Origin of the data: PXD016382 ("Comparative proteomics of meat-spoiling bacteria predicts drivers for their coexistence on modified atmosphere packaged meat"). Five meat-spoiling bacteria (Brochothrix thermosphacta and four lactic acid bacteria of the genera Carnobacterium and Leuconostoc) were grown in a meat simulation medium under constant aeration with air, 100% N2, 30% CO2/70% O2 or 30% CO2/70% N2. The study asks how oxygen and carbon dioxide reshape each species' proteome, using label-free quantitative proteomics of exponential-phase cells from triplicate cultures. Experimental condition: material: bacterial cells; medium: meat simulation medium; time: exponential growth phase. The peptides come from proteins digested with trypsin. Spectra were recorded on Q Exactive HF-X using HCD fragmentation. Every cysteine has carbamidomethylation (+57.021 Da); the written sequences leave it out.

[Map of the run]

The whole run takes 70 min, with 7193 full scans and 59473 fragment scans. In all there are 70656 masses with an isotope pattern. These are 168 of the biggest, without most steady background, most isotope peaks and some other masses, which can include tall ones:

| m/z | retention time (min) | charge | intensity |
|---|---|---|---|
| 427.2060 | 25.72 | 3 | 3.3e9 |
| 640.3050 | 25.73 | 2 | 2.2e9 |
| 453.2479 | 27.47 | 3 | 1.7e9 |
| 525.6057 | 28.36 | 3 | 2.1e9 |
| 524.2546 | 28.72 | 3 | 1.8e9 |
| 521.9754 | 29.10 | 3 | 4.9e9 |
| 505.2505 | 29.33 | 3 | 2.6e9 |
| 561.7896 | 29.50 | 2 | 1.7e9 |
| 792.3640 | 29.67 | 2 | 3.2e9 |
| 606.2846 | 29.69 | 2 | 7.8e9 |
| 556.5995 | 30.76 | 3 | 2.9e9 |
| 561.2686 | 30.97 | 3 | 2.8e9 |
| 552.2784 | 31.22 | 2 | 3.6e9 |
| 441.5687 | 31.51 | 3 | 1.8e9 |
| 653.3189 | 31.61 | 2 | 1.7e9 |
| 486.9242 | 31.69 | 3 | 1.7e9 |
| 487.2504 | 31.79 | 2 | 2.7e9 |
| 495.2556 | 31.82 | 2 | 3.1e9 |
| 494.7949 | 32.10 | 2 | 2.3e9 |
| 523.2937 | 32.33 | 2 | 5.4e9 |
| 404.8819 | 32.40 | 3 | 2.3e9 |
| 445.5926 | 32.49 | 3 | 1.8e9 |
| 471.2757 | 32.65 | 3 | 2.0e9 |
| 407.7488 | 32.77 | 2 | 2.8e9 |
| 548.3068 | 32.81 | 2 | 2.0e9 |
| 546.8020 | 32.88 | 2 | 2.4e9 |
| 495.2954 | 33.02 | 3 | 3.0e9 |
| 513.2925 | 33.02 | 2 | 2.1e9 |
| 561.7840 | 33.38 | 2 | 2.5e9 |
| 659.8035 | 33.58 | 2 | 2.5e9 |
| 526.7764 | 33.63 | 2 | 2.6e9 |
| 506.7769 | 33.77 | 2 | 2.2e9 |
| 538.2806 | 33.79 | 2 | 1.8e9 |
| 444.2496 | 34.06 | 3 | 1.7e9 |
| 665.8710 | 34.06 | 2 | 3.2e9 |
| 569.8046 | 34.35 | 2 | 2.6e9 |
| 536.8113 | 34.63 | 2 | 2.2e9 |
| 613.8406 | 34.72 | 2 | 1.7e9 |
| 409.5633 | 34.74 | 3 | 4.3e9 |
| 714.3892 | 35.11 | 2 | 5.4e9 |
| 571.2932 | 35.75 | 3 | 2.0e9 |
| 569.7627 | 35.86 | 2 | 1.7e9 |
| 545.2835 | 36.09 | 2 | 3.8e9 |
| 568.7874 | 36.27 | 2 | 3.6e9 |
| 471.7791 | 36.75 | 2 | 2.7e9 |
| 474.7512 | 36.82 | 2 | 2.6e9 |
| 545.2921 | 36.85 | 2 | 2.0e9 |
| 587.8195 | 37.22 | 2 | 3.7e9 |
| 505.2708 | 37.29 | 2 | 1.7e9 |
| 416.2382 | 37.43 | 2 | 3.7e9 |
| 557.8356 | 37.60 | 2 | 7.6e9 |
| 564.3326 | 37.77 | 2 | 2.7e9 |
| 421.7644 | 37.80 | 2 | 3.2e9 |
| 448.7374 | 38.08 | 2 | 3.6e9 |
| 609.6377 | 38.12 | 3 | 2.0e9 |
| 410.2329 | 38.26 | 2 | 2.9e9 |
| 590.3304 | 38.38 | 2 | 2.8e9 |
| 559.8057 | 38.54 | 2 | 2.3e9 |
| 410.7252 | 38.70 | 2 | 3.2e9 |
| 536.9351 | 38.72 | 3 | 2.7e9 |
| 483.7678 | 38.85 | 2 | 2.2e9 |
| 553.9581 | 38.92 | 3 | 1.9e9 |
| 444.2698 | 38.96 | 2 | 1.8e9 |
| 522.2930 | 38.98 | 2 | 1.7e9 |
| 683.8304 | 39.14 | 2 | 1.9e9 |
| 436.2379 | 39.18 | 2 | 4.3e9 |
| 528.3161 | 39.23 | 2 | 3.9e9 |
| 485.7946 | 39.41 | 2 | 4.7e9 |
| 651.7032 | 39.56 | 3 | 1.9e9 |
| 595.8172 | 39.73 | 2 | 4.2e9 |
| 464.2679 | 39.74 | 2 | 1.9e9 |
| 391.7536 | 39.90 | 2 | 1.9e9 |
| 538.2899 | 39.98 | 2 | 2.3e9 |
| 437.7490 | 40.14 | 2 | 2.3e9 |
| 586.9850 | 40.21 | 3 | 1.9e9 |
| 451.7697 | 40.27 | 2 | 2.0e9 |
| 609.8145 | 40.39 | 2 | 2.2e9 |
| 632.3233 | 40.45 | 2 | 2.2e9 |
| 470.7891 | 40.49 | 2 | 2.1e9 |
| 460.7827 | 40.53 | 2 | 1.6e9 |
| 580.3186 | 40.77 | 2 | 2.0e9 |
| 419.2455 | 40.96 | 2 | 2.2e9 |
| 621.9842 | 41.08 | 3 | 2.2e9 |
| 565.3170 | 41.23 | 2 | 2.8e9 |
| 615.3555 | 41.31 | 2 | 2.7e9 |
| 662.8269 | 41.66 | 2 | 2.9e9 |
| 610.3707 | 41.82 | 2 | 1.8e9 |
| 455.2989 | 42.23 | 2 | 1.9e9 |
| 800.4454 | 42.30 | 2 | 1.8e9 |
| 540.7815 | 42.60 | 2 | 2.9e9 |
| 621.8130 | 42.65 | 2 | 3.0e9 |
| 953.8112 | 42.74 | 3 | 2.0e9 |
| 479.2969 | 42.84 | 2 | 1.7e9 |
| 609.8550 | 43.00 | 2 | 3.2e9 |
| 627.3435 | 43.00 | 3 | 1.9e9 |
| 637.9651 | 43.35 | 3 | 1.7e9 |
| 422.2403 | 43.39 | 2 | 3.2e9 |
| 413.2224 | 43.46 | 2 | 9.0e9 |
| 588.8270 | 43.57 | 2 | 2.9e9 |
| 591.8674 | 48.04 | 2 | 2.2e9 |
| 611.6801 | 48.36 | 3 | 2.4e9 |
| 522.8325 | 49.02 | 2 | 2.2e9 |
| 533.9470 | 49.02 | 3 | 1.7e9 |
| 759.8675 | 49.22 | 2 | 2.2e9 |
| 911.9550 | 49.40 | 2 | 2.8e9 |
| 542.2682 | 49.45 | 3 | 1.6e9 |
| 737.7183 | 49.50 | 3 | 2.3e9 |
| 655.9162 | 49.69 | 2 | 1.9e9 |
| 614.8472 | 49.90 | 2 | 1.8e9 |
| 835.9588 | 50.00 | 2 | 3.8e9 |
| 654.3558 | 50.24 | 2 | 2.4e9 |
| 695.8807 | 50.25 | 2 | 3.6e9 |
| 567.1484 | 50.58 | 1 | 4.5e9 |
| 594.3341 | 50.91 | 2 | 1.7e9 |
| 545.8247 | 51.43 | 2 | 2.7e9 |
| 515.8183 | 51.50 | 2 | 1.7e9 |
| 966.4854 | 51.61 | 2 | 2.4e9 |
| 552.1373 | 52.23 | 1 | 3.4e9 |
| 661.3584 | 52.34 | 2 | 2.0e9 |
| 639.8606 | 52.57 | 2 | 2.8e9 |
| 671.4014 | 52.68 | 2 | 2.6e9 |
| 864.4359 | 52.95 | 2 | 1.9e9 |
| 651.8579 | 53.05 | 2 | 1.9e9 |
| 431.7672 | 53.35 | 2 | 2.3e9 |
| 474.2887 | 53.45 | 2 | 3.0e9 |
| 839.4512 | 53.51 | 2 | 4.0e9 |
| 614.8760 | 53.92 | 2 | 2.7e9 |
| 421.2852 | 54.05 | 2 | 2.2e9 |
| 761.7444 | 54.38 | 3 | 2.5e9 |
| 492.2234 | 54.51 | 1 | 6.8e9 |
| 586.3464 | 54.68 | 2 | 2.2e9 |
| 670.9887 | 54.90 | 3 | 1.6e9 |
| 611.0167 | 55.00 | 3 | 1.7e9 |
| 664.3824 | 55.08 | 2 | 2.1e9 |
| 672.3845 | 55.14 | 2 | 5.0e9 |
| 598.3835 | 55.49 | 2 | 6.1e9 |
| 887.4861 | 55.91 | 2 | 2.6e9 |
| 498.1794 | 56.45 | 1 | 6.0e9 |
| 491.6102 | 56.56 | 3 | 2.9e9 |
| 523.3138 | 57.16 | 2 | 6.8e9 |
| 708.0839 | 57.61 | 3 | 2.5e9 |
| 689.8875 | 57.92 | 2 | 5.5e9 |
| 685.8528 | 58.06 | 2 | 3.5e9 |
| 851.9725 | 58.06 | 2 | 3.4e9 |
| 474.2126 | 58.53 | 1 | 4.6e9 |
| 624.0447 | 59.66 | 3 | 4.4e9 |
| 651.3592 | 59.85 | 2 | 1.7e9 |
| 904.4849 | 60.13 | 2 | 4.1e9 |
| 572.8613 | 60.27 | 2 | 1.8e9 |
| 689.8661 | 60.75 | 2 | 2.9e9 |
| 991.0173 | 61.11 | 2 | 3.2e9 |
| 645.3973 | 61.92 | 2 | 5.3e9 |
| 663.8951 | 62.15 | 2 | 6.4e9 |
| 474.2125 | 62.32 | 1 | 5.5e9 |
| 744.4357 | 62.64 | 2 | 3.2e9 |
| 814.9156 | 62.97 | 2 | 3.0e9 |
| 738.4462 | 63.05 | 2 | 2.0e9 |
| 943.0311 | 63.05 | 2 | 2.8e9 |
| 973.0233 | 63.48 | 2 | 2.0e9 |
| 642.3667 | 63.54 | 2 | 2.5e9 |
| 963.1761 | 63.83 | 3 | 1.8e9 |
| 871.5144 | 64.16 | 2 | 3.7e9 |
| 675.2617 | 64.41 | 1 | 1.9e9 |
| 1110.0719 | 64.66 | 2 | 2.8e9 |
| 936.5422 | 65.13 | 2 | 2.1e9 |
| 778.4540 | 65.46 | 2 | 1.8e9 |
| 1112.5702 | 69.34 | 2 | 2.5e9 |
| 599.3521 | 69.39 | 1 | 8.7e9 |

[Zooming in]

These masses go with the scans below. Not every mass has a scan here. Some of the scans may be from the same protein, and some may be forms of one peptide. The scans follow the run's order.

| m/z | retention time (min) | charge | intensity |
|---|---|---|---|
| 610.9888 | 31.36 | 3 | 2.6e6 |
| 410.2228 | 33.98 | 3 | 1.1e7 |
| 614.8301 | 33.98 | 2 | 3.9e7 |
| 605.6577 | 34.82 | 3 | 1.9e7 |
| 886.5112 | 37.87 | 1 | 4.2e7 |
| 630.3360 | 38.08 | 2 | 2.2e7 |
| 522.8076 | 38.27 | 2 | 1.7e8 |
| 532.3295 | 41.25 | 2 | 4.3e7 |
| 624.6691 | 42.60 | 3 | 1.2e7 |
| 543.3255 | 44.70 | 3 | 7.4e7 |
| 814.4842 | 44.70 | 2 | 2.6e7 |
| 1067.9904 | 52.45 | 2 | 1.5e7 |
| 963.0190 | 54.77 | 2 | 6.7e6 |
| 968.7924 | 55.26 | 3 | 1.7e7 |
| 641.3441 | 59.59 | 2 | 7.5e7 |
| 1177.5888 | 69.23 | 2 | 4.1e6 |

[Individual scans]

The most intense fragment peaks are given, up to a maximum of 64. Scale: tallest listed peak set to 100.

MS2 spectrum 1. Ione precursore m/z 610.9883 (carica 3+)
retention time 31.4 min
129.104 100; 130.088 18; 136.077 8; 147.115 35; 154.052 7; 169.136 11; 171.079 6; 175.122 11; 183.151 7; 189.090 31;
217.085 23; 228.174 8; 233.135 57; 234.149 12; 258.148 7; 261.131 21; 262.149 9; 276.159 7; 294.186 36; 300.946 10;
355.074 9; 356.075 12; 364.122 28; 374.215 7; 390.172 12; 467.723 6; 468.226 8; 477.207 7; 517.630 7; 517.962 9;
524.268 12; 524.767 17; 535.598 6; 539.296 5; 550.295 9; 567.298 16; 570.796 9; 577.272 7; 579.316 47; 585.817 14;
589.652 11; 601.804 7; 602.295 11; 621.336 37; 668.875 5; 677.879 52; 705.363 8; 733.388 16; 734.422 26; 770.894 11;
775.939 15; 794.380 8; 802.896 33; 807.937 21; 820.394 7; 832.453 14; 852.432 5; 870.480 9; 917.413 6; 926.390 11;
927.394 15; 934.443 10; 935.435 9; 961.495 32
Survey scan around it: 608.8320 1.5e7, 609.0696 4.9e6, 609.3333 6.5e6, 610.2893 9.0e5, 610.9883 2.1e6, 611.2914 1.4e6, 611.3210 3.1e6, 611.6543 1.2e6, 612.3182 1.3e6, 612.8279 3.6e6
Peak annotations: 147.115 is y(1), 234.149 is y(2), 870.480 is y(7), 550.295 is y(9)^2, 585.817 is y(10)^2, 621.336 is y(11)^2, 677.879 is y(12)^2, 734.422 is y(13)^2, 807.937 is y(14)^2, 217.085 is b(2), 364.122 is b(3), 477.207 is b(4), 129.104 is y(1)-H2O, 130.088 is y(1)-NH3, 668.875 is y(12)-H2O^2, 775.939 is y(14)-CH4SO^2, 189.090 is a(2), 589.652 is p-CH4SO^3, 374.215 is int M(ox)II, 390.172 is int EM(ox)I
Proposed sequence: SEM(ox)IIAATQHKEELSK, 0.99

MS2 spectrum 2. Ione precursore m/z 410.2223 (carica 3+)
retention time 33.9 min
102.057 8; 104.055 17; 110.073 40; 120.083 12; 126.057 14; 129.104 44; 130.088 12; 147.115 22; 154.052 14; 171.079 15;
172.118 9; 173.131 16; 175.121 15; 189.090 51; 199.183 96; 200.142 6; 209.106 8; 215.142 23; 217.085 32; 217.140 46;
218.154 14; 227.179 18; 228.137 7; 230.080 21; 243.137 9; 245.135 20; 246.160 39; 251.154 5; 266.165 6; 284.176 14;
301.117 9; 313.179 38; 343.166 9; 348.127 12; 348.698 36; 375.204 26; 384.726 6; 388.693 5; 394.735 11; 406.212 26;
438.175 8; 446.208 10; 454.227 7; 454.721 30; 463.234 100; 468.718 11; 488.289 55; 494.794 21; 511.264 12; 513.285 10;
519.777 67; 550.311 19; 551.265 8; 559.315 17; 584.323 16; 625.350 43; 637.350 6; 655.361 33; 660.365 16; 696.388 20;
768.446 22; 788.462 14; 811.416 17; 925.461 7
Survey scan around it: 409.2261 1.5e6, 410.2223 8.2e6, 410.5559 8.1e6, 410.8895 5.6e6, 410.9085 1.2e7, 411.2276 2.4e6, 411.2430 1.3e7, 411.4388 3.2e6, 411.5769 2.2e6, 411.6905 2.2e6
Peak annotations: 147.115 is y(1), 284.176 is y(2), 513.285 is y(4), 584.323 is y(5), 655.361 is y(6), 768.446 is y(7), 384.726 is y(7)^2, 217.085 is b(2), 348.127 is b(3), 129.104 is y(1)-H2O, 130.088 is y(1)-NH3, 266.165 is y(2)-H2O, 637.350 is y(6)-H2O, 189.090 is a(2), 102.057 is imm(E), 104.055 is imm(M), 110.073 is imm(H)
Proposed sequence: SEMIIAATQHK, 0.99

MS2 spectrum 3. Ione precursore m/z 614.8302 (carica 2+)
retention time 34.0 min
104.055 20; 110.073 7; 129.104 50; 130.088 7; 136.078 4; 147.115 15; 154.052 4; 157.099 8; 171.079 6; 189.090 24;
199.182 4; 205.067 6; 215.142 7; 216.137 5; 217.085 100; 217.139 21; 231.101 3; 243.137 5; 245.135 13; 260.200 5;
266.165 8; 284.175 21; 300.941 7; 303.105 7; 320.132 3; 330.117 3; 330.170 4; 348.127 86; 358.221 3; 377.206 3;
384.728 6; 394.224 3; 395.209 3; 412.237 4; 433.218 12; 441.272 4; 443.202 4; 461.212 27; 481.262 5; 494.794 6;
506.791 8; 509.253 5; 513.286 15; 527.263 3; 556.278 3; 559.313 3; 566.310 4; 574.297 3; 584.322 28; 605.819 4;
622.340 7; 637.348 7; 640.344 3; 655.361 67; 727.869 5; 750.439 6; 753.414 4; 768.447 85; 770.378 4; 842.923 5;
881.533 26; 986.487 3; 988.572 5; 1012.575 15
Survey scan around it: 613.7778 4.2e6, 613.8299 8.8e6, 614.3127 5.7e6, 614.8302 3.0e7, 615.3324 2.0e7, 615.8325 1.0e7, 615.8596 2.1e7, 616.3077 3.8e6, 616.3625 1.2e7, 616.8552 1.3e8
Same neutral mass as scan 2, at another charge and at about the same time. Recurring here: scan 2's b(3), y(1), y(2), y(4), y(5), y(6), y(7) and y(7)^2.
Peak annotations: 147.115 is y(1), 284.175 is y(2), 412.237 is y(3), 513.286 is y(4), 584.322 is y(5), 655.361 is y(6), 768.447 is y(7), 384.728 is y(7)^2, 881.533 is y(8), 441.272 is y(8)^2, 1012.575 is y(9), 506.791 is y(9)^2, 217.085 is b(2), 348.127 is b(3), 461.212 is b(4), 574.297 is b(5), 129.104 is y(1)-H2O, 130.088 is y(1)-NH3, 266.165 is y(2)-H2O, 394.224 is y(3)-H2O, 395.209 is y(3)-NH3, 566.310 is y(5)-H2O, 637.348 is y(6)-H2O, 750.439 is y(7)-H2O, 330.117 is b(3)-H2O, 443.202 is b(4)-H2O, 189.090 is a(2), 320.132 is a(3), 433.218 is a(4), 605.819 is p-H2O^2, 217.139 is int MI-CO, 245.135 is int MI, 358.221 is int MII, 104.055 is imm(M), 110.073 is imm(H)
Proposed sequence: SEMIIAATQHK, 0.99

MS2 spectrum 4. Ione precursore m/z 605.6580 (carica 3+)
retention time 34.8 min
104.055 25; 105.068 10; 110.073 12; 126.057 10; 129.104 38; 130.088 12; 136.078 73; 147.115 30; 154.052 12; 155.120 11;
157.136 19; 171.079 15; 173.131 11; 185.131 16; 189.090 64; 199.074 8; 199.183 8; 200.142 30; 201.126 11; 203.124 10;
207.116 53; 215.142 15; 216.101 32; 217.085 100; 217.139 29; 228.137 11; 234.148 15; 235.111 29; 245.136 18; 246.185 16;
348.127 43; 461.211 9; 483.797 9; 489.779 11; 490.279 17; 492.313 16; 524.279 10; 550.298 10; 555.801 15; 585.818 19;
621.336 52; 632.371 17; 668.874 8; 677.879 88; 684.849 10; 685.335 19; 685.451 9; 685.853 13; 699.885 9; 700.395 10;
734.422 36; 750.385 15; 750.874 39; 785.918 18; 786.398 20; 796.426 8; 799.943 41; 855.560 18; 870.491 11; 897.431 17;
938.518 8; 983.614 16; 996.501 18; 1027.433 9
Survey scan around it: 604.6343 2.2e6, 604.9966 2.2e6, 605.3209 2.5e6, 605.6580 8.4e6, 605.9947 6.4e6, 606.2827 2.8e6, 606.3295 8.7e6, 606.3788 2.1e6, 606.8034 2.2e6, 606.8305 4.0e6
Compared with scan 1, this peptide measures about 15.99 Da lighter. Shared peaks include scan 1's b(2), y(1), y(2), y(9)^2, y(10)^2, y(11)^2, y(12)^2 and y(13)^2. Shifted by that mass, divided by the ion's charge: that scan's b(3) to 348.127, b(4) to 461.211, y(14)^2 to 799.943.
Peak annotations: 147.115 is y(1), 234.148 is y(2), 550.298 is y(9)^2, 585.818 is y(10)^2, 621.336 is y(11)^2, 677.879 is y(12)^2, 734.422 is y(13)^2, 799.943 is y(14)^2, 217.085 is b(2), 348.127 is b(3), 461.211 is b(4), 129.104 is y(1)-H2O, 130.088 is y(1)-NH3, 668.874 is y(12)-H2O^2, 199.074 is b(2)-H2O, 189.090 is a(2), 157.136 is int IA-CO, 173.131 is int LS-CO, 185.131 is int IA, 201.126 is int LS, 217.139 is int MI-CO, 245.136 is int MI, 104.055 is imm(M), 110.073 is imm(H)
Proposed sequence: SEMIIAATQHKEELSK, 0.99

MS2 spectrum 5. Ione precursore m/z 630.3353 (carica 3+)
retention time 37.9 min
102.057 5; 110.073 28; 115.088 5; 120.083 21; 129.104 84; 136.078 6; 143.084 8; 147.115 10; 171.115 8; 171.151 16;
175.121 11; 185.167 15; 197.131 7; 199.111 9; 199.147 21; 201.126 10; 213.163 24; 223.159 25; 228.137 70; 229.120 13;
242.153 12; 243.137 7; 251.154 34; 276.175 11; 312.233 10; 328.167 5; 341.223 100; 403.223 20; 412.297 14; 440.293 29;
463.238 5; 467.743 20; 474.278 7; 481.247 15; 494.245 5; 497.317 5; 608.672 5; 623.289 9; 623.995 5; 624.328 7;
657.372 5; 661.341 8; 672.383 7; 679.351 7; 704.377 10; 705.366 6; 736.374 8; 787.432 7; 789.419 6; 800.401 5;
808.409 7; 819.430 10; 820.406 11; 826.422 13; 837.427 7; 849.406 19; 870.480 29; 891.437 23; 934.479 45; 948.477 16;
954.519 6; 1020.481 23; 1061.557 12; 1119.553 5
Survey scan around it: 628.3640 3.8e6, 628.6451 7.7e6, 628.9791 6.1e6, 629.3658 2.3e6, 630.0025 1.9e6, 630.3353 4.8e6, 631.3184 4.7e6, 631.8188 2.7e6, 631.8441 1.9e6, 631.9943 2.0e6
Peak annotations: 175.121 is y(1), 494.245 is y(4), 623.289 is y(5), 736.374 is y(6), 837.427 is y(7), 934.479 is y(8), 467.743 is y(8)^2, 704.377 is y(12)^2, 819.430 is y(14)^2, 251.154 is b(2), 481.247 is b(4), 679.351 is b(6), 826.422 is b(7), 954.519 is b(8), 820.406 is y(7)-NH3, 870.480 is y(8)-CH4SO, 672.383 is y(12)-CH4SO^2, 463.238 is b(4)-H2O, 661.341 is b(6)-H2O, 808.409 is b(7)-H2O, 223.159 is a(2), 608.672 is p-CH4SO^3, 623.995 is p-H2O^3, 624.328 is p-NH3^3, 440.293 is int KPTI, 474.278 is int PTFK, 102.057 is imm(E), 110.073 is imm(H), 120.083 is imm(F)
Proposed sequence: HLTEPTFKPTIEAM(ox)TR as its M+1 isotope, 0.99

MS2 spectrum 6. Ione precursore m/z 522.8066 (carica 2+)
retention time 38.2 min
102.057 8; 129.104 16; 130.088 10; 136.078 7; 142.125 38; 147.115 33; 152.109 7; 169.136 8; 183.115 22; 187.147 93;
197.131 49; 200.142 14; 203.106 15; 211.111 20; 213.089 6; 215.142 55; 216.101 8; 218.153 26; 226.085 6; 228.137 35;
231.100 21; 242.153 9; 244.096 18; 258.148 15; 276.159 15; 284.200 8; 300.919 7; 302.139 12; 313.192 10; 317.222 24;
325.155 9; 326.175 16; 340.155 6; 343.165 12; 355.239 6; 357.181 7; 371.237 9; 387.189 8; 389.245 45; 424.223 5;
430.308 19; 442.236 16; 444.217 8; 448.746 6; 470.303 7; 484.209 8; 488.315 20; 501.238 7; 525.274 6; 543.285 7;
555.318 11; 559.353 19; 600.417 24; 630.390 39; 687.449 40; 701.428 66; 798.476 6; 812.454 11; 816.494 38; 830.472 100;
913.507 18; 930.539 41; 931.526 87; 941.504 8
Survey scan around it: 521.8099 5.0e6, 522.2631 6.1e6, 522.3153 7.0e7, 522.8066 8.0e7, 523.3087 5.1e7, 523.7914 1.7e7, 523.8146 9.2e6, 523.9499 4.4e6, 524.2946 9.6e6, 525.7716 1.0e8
Peak annotations: 147.115 is y(1), 276.159 is y(2), 389.245 is y(3), 488.315 is y(4), 559.353 is y(5), 630.390 is y(6), 701.428 is y(7), 830.472 is y(8), 931.526 is y(9), 215.142 is b(2), 129.104 is y(1)-H2O, 130.088 is y(1)-NH3, 258.148 is y(2)-H2O, 371.237 is y(3)-H2O, 470.303 is y(4)-H2O, 913.507 is y(9)-H2O, 197.131 is b(2)-H2O, 326.175 is b(3)-H2O, 187.147 is a(2), 203.106 is int TE-CO, 213.089 is int TE-H2O, 231.100 is int TE, 242.153 is int AAV, 284.200 is int AVL, 302.139 is int TEA, 313.192 is int AAAV, 343.165 is int EAAA, 355.239 is int AAVL, 102.057 is imm(E)
Proposed sequence: ITEAAAVLEK, 0.99
Likely interfering peptide: INESGIIVAK (2+), giving 218.153 is y(2), 228.137 is b(2), 317.222 is y(3), 357.181 is b(3), 430.308 is y(4), 444.217 is b(4), 501.238 is b(5), 600.417 is y(6), 687.449 is y(7), 816.494 is y(8), 930.539 is y(9)

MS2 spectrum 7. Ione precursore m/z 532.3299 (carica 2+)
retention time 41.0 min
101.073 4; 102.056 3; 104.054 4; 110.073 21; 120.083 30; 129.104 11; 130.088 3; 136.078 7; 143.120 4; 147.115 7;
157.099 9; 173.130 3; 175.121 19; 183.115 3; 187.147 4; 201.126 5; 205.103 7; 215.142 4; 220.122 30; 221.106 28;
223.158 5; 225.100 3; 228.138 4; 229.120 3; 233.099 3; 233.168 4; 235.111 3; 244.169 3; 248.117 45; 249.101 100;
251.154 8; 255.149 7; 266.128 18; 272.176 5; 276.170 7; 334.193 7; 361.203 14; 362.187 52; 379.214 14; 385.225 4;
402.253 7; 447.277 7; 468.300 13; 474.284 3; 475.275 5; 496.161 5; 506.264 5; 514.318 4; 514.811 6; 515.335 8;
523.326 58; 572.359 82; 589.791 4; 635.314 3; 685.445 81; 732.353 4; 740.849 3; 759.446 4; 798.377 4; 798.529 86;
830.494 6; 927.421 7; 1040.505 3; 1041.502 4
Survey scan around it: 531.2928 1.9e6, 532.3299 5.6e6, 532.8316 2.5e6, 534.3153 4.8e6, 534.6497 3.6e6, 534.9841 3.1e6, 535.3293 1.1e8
Peak annotations: 175.121 is y(1), 402.253 is y(3), 515.335 is y(4), 572.359 is y(5), 685.445 is y(6), 798.529 is y(7), 468.300 is y(8)^2, 266.128 is b(2), 379.214 is b(3), 385.225 is y(3)-NH3, 248.117 is b(2)-H2O, 249.101 is b(2)-NH3, 361.203 is b(3)-H2O, 362.187 is b(3)-NH3, 474.284 is b(4)-H2O, 475.275 is b(4)-NH3, 101.073 is a(1), 523.326 is p-H2O^2, 223.158 is int HL-CO, 228.138 is int LN, 251.154 is int HL, 110.073 is imm(H)
Proposed sequence: QHLIGLNIR, 0.99

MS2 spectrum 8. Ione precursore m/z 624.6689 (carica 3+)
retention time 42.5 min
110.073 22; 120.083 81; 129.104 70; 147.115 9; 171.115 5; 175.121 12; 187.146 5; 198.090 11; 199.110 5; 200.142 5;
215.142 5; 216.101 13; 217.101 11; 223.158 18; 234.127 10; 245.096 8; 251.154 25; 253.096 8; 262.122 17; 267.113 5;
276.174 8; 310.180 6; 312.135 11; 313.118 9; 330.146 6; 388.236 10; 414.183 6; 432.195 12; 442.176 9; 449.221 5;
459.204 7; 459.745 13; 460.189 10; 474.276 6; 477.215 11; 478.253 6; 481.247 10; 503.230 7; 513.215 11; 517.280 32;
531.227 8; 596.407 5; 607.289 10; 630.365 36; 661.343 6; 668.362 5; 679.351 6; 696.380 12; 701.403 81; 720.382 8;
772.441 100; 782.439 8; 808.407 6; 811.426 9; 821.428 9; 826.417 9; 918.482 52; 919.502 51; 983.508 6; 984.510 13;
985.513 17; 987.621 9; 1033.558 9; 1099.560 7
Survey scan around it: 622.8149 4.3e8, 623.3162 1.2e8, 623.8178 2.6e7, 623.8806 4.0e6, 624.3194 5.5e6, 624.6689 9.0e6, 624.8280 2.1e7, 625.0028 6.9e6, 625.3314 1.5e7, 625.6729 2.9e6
Peak annotations: 175.121 is y(1), 478.253 is y(4), 607.289 is y(5), 720.382 is y(6), 821.428 is y(7), 918.482 is y(8), 459.745 is y(8)^2, 696.380 is y(12)^2, 811.426 is y(14)^2, 251.154 is b(2), 481.247 is b(4), 679.351 is b(6), 826.417 is b(7), 661.343 is b(6)-H2O, 808.407 is b(7)-H2O, 1033.558 is b(9)-H2O, 517.280 is b(9)-H2O^2, 223.158 is a(2), 474.276 is int PTFK, 110.073 is imm(H), 120.083 is imm(F)
Proposed sequence: HLTEPTFKPTIEAMTR, 0.99

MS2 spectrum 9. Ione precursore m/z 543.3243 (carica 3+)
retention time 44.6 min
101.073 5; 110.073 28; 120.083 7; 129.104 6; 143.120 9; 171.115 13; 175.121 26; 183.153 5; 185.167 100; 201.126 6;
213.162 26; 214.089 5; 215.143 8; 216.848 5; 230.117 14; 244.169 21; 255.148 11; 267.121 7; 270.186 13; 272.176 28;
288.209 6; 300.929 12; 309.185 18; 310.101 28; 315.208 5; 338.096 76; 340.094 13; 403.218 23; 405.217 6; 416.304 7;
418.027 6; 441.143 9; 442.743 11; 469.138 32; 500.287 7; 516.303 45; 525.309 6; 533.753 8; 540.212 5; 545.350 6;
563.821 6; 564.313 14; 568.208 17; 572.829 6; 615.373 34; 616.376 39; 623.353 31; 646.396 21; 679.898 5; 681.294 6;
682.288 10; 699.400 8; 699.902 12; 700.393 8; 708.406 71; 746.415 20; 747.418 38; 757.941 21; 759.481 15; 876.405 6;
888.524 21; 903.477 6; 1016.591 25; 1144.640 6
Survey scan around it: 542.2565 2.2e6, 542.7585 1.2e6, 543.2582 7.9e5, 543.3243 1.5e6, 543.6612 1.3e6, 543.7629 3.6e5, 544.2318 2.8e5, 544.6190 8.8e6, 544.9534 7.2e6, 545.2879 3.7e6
Peak annotations: 175.121 is y(1), 416.304 is y(3), 545.350 is y(4), 646.396 is y(5), 759.481 is y(6), 888.524 is y(7), 1016.591 is y(8), 1144.640 is y(9), 572.829 is y(9)^2, 623.353 is y(10)^2, 679.898 is y(11)^2, 708.406 is y(12)^2, 757.941 is y(13)^2, 213.162 is b(2), 270.186 is b(3), 500.287 is y(8)-NH3^2, 563.821 is y(9)-H2O^2, 564.313 is y(9)-NH3^2, 699.400 is y(12)-H2O^2, 699.902 is y(12)-NH3^2, 185.167 is a(2), 101.073 is imm(Q)
Proposed sequence: IVGLTQQELTELKR, 0.99

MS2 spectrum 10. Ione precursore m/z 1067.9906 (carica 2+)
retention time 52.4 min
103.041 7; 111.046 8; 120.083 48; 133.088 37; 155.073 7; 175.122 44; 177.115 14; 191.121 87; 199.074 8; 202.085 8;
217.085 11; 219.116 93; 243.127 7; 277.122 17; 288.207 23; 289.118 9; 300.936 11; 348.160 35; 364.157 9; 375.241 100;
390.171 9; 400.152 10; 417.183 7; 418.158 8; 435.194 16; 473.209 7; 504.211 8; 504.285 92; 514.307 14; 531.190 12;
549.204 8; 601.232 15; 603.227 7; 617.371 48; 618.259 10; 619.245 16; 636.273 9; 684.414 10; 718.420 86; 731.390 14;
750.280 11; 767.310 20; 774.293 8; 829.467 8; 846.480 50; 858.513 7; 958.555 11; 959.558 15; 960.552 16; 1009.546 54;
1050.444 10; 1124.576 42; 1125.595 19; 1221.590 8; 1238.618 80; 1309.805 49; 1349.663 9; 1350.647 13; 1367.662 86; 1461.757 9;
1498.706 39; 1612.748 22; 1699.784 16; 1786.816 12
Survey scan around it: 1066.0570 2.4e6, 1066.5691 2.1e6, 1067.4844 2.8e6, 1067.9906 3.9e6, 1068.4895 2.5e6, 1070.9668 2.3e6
Peak annotations: 175.122 is y(1), 288.207 is y(2), 375.241 is y(3), 504.285 is y(4), 617.371 is y(5), 718.420 is y(6), 846.480 is y(7), 1009.546 is y(8), 1124.576 is y(9), 1238.618 is y(10), 1367.662 is y(11), 1498.706 is y(12), 1612.748 is y(13), 1699.784 is y(14), 1786.816 is y(15), 219.116 is b(2), 348.160 is b(3), 435.194 is b(4), 636.273 is b(6), 767.310 is b(7), 1221.590 is y(10)-NH3, 1349.663 is y(11)-H2O, 1350.647 is y(11)-NH3, 417.183 is b(4)-H2O, 504.211 is b(5)-H2O, 618.259 is b(6)-H2O, 619.245 is b(6)-NH3, 750.280 is b(7)-NH3, 191.121 is a(2), 199.074 is int ES-H2O, 202.085 is int SN, 217.085 is int ES, 277.122 is int FE, 289.118 is int SSN, 364.157 is int FES, 120.083 is imm(F)
Proposed sequence: AFESSNMENDYQTLESLR as its M+1 isotope, 0.99

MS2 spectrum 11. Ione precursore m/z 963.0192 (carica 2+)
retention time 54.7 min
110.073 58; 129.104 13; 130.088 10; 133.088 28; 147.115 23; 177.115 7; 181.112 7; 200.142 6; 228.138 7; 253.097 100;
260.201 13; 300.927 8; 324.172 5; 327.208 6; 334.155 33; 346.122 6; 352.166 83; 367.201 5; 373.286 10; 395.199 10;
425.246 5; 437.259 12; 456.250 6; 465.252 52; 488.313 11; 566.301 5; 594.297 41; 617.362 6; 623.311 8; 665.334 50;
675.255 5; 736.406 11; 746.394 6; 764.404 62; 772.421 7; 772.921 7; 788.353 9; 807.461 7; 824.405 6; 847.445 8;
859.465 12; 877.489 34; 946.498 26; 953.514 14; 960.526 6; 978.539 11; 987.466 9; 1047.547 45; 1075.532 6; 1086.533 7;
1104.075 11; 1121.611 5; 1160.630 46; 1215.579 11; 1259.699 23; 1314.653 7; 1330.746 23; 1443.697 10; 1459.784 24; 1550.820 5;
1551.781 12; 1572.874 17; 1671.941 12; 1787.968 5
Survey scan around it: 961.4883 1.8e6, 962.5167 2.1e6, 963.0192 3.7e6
Peak annotations: 147.115 is y(1), 260.201 is y(2), 373.286 is y(3), 488.313 is y(4), 617.362 is y(5), 859.465 is y(7), 946.498 is y(8), 1047.547 is y(9), 1160.630 is y(10), 1259.699 is y(11), 1330.746 is y(12), 1459.784 is y(13), 1572.874 is y(14), 1671.941 is y(15), 253.097 is b(2), 352.166 is b(3), 465.252 is b(4), 594.297 is b(5), 665.334 is b(6), 764.404 is b(7), 877.489 is b(8), 978.539 is b(9), 129.104 is y(1)-H2O, 130.088 is y(1)-NH3, 334.155 is b(3)-H2O, 746.394 is b(7)-H2O, 960.526 is b(9)-H2O, 824.405 is b(15)-NH3^2, 324.172 is a(3), 437.259 is a(4), 566.301 is a(5), 736.406 is a(7), 953.514 is p-H2O^2, 110.073 is imm(H)
Proposed sequence: HDVIEAVLTSNQEDLIK as its M+1 isotope, 0.99

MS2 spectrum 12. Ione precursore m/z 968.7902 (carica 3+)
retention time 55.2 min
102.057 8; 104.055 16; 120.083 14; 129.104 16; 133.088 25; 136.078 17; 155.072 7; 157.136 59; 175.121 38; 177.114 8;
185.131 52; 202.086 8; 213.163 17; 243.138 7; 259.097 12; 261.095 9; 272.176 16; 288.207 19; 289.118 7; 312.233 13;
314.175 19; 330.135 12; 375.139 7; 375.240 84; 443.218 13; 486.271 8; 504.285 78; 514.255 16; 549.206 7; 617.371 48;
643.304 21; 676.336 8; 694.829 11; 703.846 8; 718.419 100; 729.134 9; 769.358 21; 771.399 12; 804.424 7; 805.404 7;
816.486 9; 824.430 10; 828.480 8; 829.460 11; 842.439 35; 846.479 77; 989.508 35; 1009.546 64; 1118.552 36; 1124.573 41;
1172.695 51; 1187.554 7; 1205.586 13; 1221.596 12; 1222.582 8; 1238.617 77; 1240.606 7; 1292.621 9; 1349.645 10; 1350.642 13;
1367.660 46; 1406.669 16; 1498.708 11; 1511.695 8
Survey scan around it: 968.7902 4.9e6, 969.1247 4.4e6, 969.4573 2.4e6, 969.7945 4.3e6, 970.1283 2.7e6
Peak annotations: 175.121 is y(1), 288.207 is y(2), 375.240 is y(3), 504.285 is y(4), 617.371 is y(5), 718.419 is y(6), 846.479 is y(7), 1009.546 is y(8), 1124.573 is y(9), 1238.617 is y(10), 1367.660 is y(11), 1498.708 is y(12), 185.131 is b(2), 314.175 is b(3), 443.218 is b(4), 514.255 is b(5), 643.304 is b(6), 771.399 is b(7), 842.439 is b(8), 989.508 is b(9), 1118.552 is b(10), 1205.586 is b(11), 1292.621 is b(12), 1406.669 is b(13), 769.358 is b(14)^2, 486.271 is y(4)-H2O, 829.460 is y(7)-NH3, 1221.596 is y(10)-NH3, 1349.645 is y(11)-H2O, 1350.642 is y(11)-NH3, 1222.582 is y(21)-H2O^2, 824.430 is b(8)-H2O, 694.829 is b(13)-H2O^2, 157.136 is a(2), 202.086 is int SN, 243.138 is int LE, 259.097 is int EE, 261.095 is int ME, 289.118 is int SSN, 330.135 is int EEA, 375.139 is int NME, 102.057 is imm(E), 104.055 is imm(M), 120.083 is imm(F), 136.078 is imm(Y)
Proposed sequence: ALEEAEKAFESSNMENDYQTLESLR, 0.99

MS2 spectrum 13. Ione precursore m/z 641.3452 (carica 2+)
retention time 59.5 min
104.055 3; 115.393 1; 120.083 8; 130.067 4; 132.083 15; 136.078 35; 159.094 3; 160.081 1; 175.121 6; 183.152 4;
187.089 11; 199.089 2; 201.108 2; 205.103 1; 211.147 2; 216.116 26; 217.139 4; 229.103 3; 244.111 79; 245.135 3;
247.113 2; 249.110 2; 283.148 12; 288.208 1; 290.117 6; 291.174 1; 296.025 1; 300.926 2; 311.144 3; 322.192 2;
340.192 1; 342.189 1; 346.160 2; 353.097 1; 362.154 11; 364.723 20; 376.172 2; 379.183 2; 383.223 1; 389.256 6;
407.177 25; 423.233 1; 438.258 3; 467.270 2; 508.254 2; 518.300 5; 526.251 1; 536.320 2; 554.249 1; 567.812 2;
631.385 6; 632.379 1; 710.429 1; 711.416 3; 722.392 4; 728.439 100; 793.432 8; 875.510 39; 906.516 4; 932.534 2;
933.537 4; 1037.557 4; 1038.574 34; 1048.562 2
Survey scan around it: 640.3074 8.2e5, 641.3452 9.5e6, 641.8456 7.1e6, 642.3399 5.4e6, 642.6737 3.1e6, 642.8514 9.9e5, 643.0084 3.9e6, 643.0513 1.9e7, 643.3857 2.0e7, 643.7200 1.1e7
Peak annotations: 175.121 is y(1), 288.208 is y(2), 389.256 is y(3), 518.300 is y(4), 631.385 is y(5), 728.439 is y(6), 364.723 is y(6)^2, 875.510 is y(7), 438.258 is y(7)^2, 1038.574 is y(8), 244.111 is b(2), 407.177 is b(3), 554.249 is b(4), 710.429 is y(6)-H2O, 711.416 is y(6)-NH3, 216.116 is a(2), 379.183 is a(3), 526.251 is a(4), 183.152 is int PI-CO, 211.147 is int PI, 283.148 is int YF-CO, 311.144 is int YF, 340.192 is int PIE, 120.083 is imm(F), 136.078 is imm(Y), 159.094 is imm(W)
Proposed sequence: GWYFPIETIR, 0.65 / GWYFPIETLR, 0.30
The I/L forms fit the peaks equally well.

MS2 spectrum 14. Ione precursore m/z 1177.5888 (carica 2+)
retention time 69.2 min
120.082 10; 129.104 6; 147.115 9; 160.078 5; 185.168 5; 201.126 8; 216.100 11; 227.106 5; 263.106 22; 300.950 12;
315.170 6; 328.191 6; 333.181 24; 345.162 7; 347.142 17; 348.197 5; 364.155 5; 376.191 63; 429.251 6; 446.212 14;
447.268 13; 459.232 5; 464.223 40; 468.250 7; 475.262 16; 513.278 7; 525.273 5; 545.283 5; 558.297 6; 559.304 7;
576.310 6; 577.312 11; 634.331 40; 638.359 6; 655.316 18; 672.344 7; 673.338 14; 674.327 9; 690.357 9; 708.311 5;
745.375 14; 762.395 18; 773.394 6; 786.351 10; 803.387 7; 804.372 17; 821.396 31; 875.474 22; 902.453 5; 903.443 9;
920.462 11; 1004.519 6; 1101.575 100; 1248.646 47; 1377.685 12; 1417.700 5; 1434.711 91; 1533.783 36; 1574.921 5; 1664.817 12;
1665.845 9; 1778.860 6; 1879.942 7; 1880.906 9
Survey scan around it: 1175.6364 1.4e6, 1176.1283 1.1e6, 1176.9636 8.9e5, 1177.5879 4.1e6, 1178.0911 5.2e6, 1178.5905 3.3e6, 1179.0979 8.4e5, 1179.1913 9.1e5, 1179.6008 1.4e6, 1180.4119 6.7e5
Peak annotations: 147.115 is y(1), 333.181 is y(3), 464.223 is y(4), 577.312 is y(5), 634.331 is y(6), 762.395 is y(7), 875.474 is y(8), 1004.519 is y(9), 1101.575 is y(10), 1248.646 is y(11), 1377.685 is y(12), 1434.711 is y(13), 1533.783 is y(14), 1664.817 is y(15), 1778.860 is y(16), 263.106 is b(2), 376.191 is b(3), 475.262 is b(4), 576.310 is b(5), 690.357 is b(6), 821.396 is b(7), 920.462 is b(8), 129.104 is y(1)-H2O, 315.170 is y(3)-H2O, 446.212 is y(4)-H2O, 558.297 is b(5)-H2O, 672.344 is b(6)-H2O, 803.387 is b(7)-H2O, 804.372 is b(7)-NH3, 902.453 is b(8)-H2O, 903.443 is b(8)-NH3, 348.197 is a(3), 447.268 is a(4), 201.126 is int VT, 216.100 is int TN, 227.106 is int PE, 328.191 is int DLV, 345.162 is int NMV, 347.142 is int TNM, 468.250 is int PELQ, 525.273 is int PELQG, 638.359 is int PELQGI, 120.082 is imm(F)
Proposed sequence: FDLVTNMVGEFPELQGIMGEK, 0.99

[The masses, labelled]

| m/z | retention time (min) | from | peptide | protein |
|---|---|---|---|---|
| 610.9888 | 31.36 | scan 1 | SEM(ox)IIAATQHKEELSK | glyS |
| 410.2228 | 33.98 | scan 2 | SEMIIAATQHK | glyS |
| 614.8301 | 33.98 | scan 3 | SEMIIAATQHK | glyS |
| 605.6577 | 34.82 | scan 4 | SEMIIAATQHKEELSK | glyS |
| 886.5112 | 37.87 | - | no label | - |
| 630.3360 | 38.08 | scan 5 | HLTEPTFKPTIEAM(ox)TR as its M+1 isotope | glyS |
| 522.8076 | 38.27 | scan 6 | ITEAAAVLEK | glyS |
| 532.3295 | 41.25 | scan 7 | QHLIGLNIR | glyS |
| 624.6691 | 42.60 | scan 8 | HLTEPTFKPTIEAMTR | glyS |
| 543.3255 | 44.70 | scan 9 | IVGLTQQELTELKR | glyS |
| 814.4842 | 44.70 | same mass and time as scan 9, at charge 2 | IVGLTQQELTELKR | glyS |
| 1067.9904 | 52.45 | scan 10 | AFESSNMENDYQTLESLR as its M+1 isotope | glyS |
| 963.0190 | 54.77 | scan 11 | HDVIEAVLTSNQEDLIK as its M+1 isotope | glyS |
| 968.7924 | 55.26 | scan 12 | ALEEAEKAFESSNMENDYQTLESLR | glyS |
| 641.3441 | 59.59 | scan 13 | GWYFPIETIR (I or L uncertain) | glyS |
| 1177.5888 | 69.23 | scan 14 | FDLVTNMVGEFPELQGIMGEK | glyS |

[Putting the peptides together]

- Scans 1, 2, 3, 4, 5, 6, 7, 8, 9, 10, 11, 12, 13 and 14: 11 peptides of Glycine--tRNA ligase beta subunit (glyS, A0A7Z8G3R4). These scans cover residues 374-387, 394-414, 494-519, 538-589 and 624-648 of its 694 residues.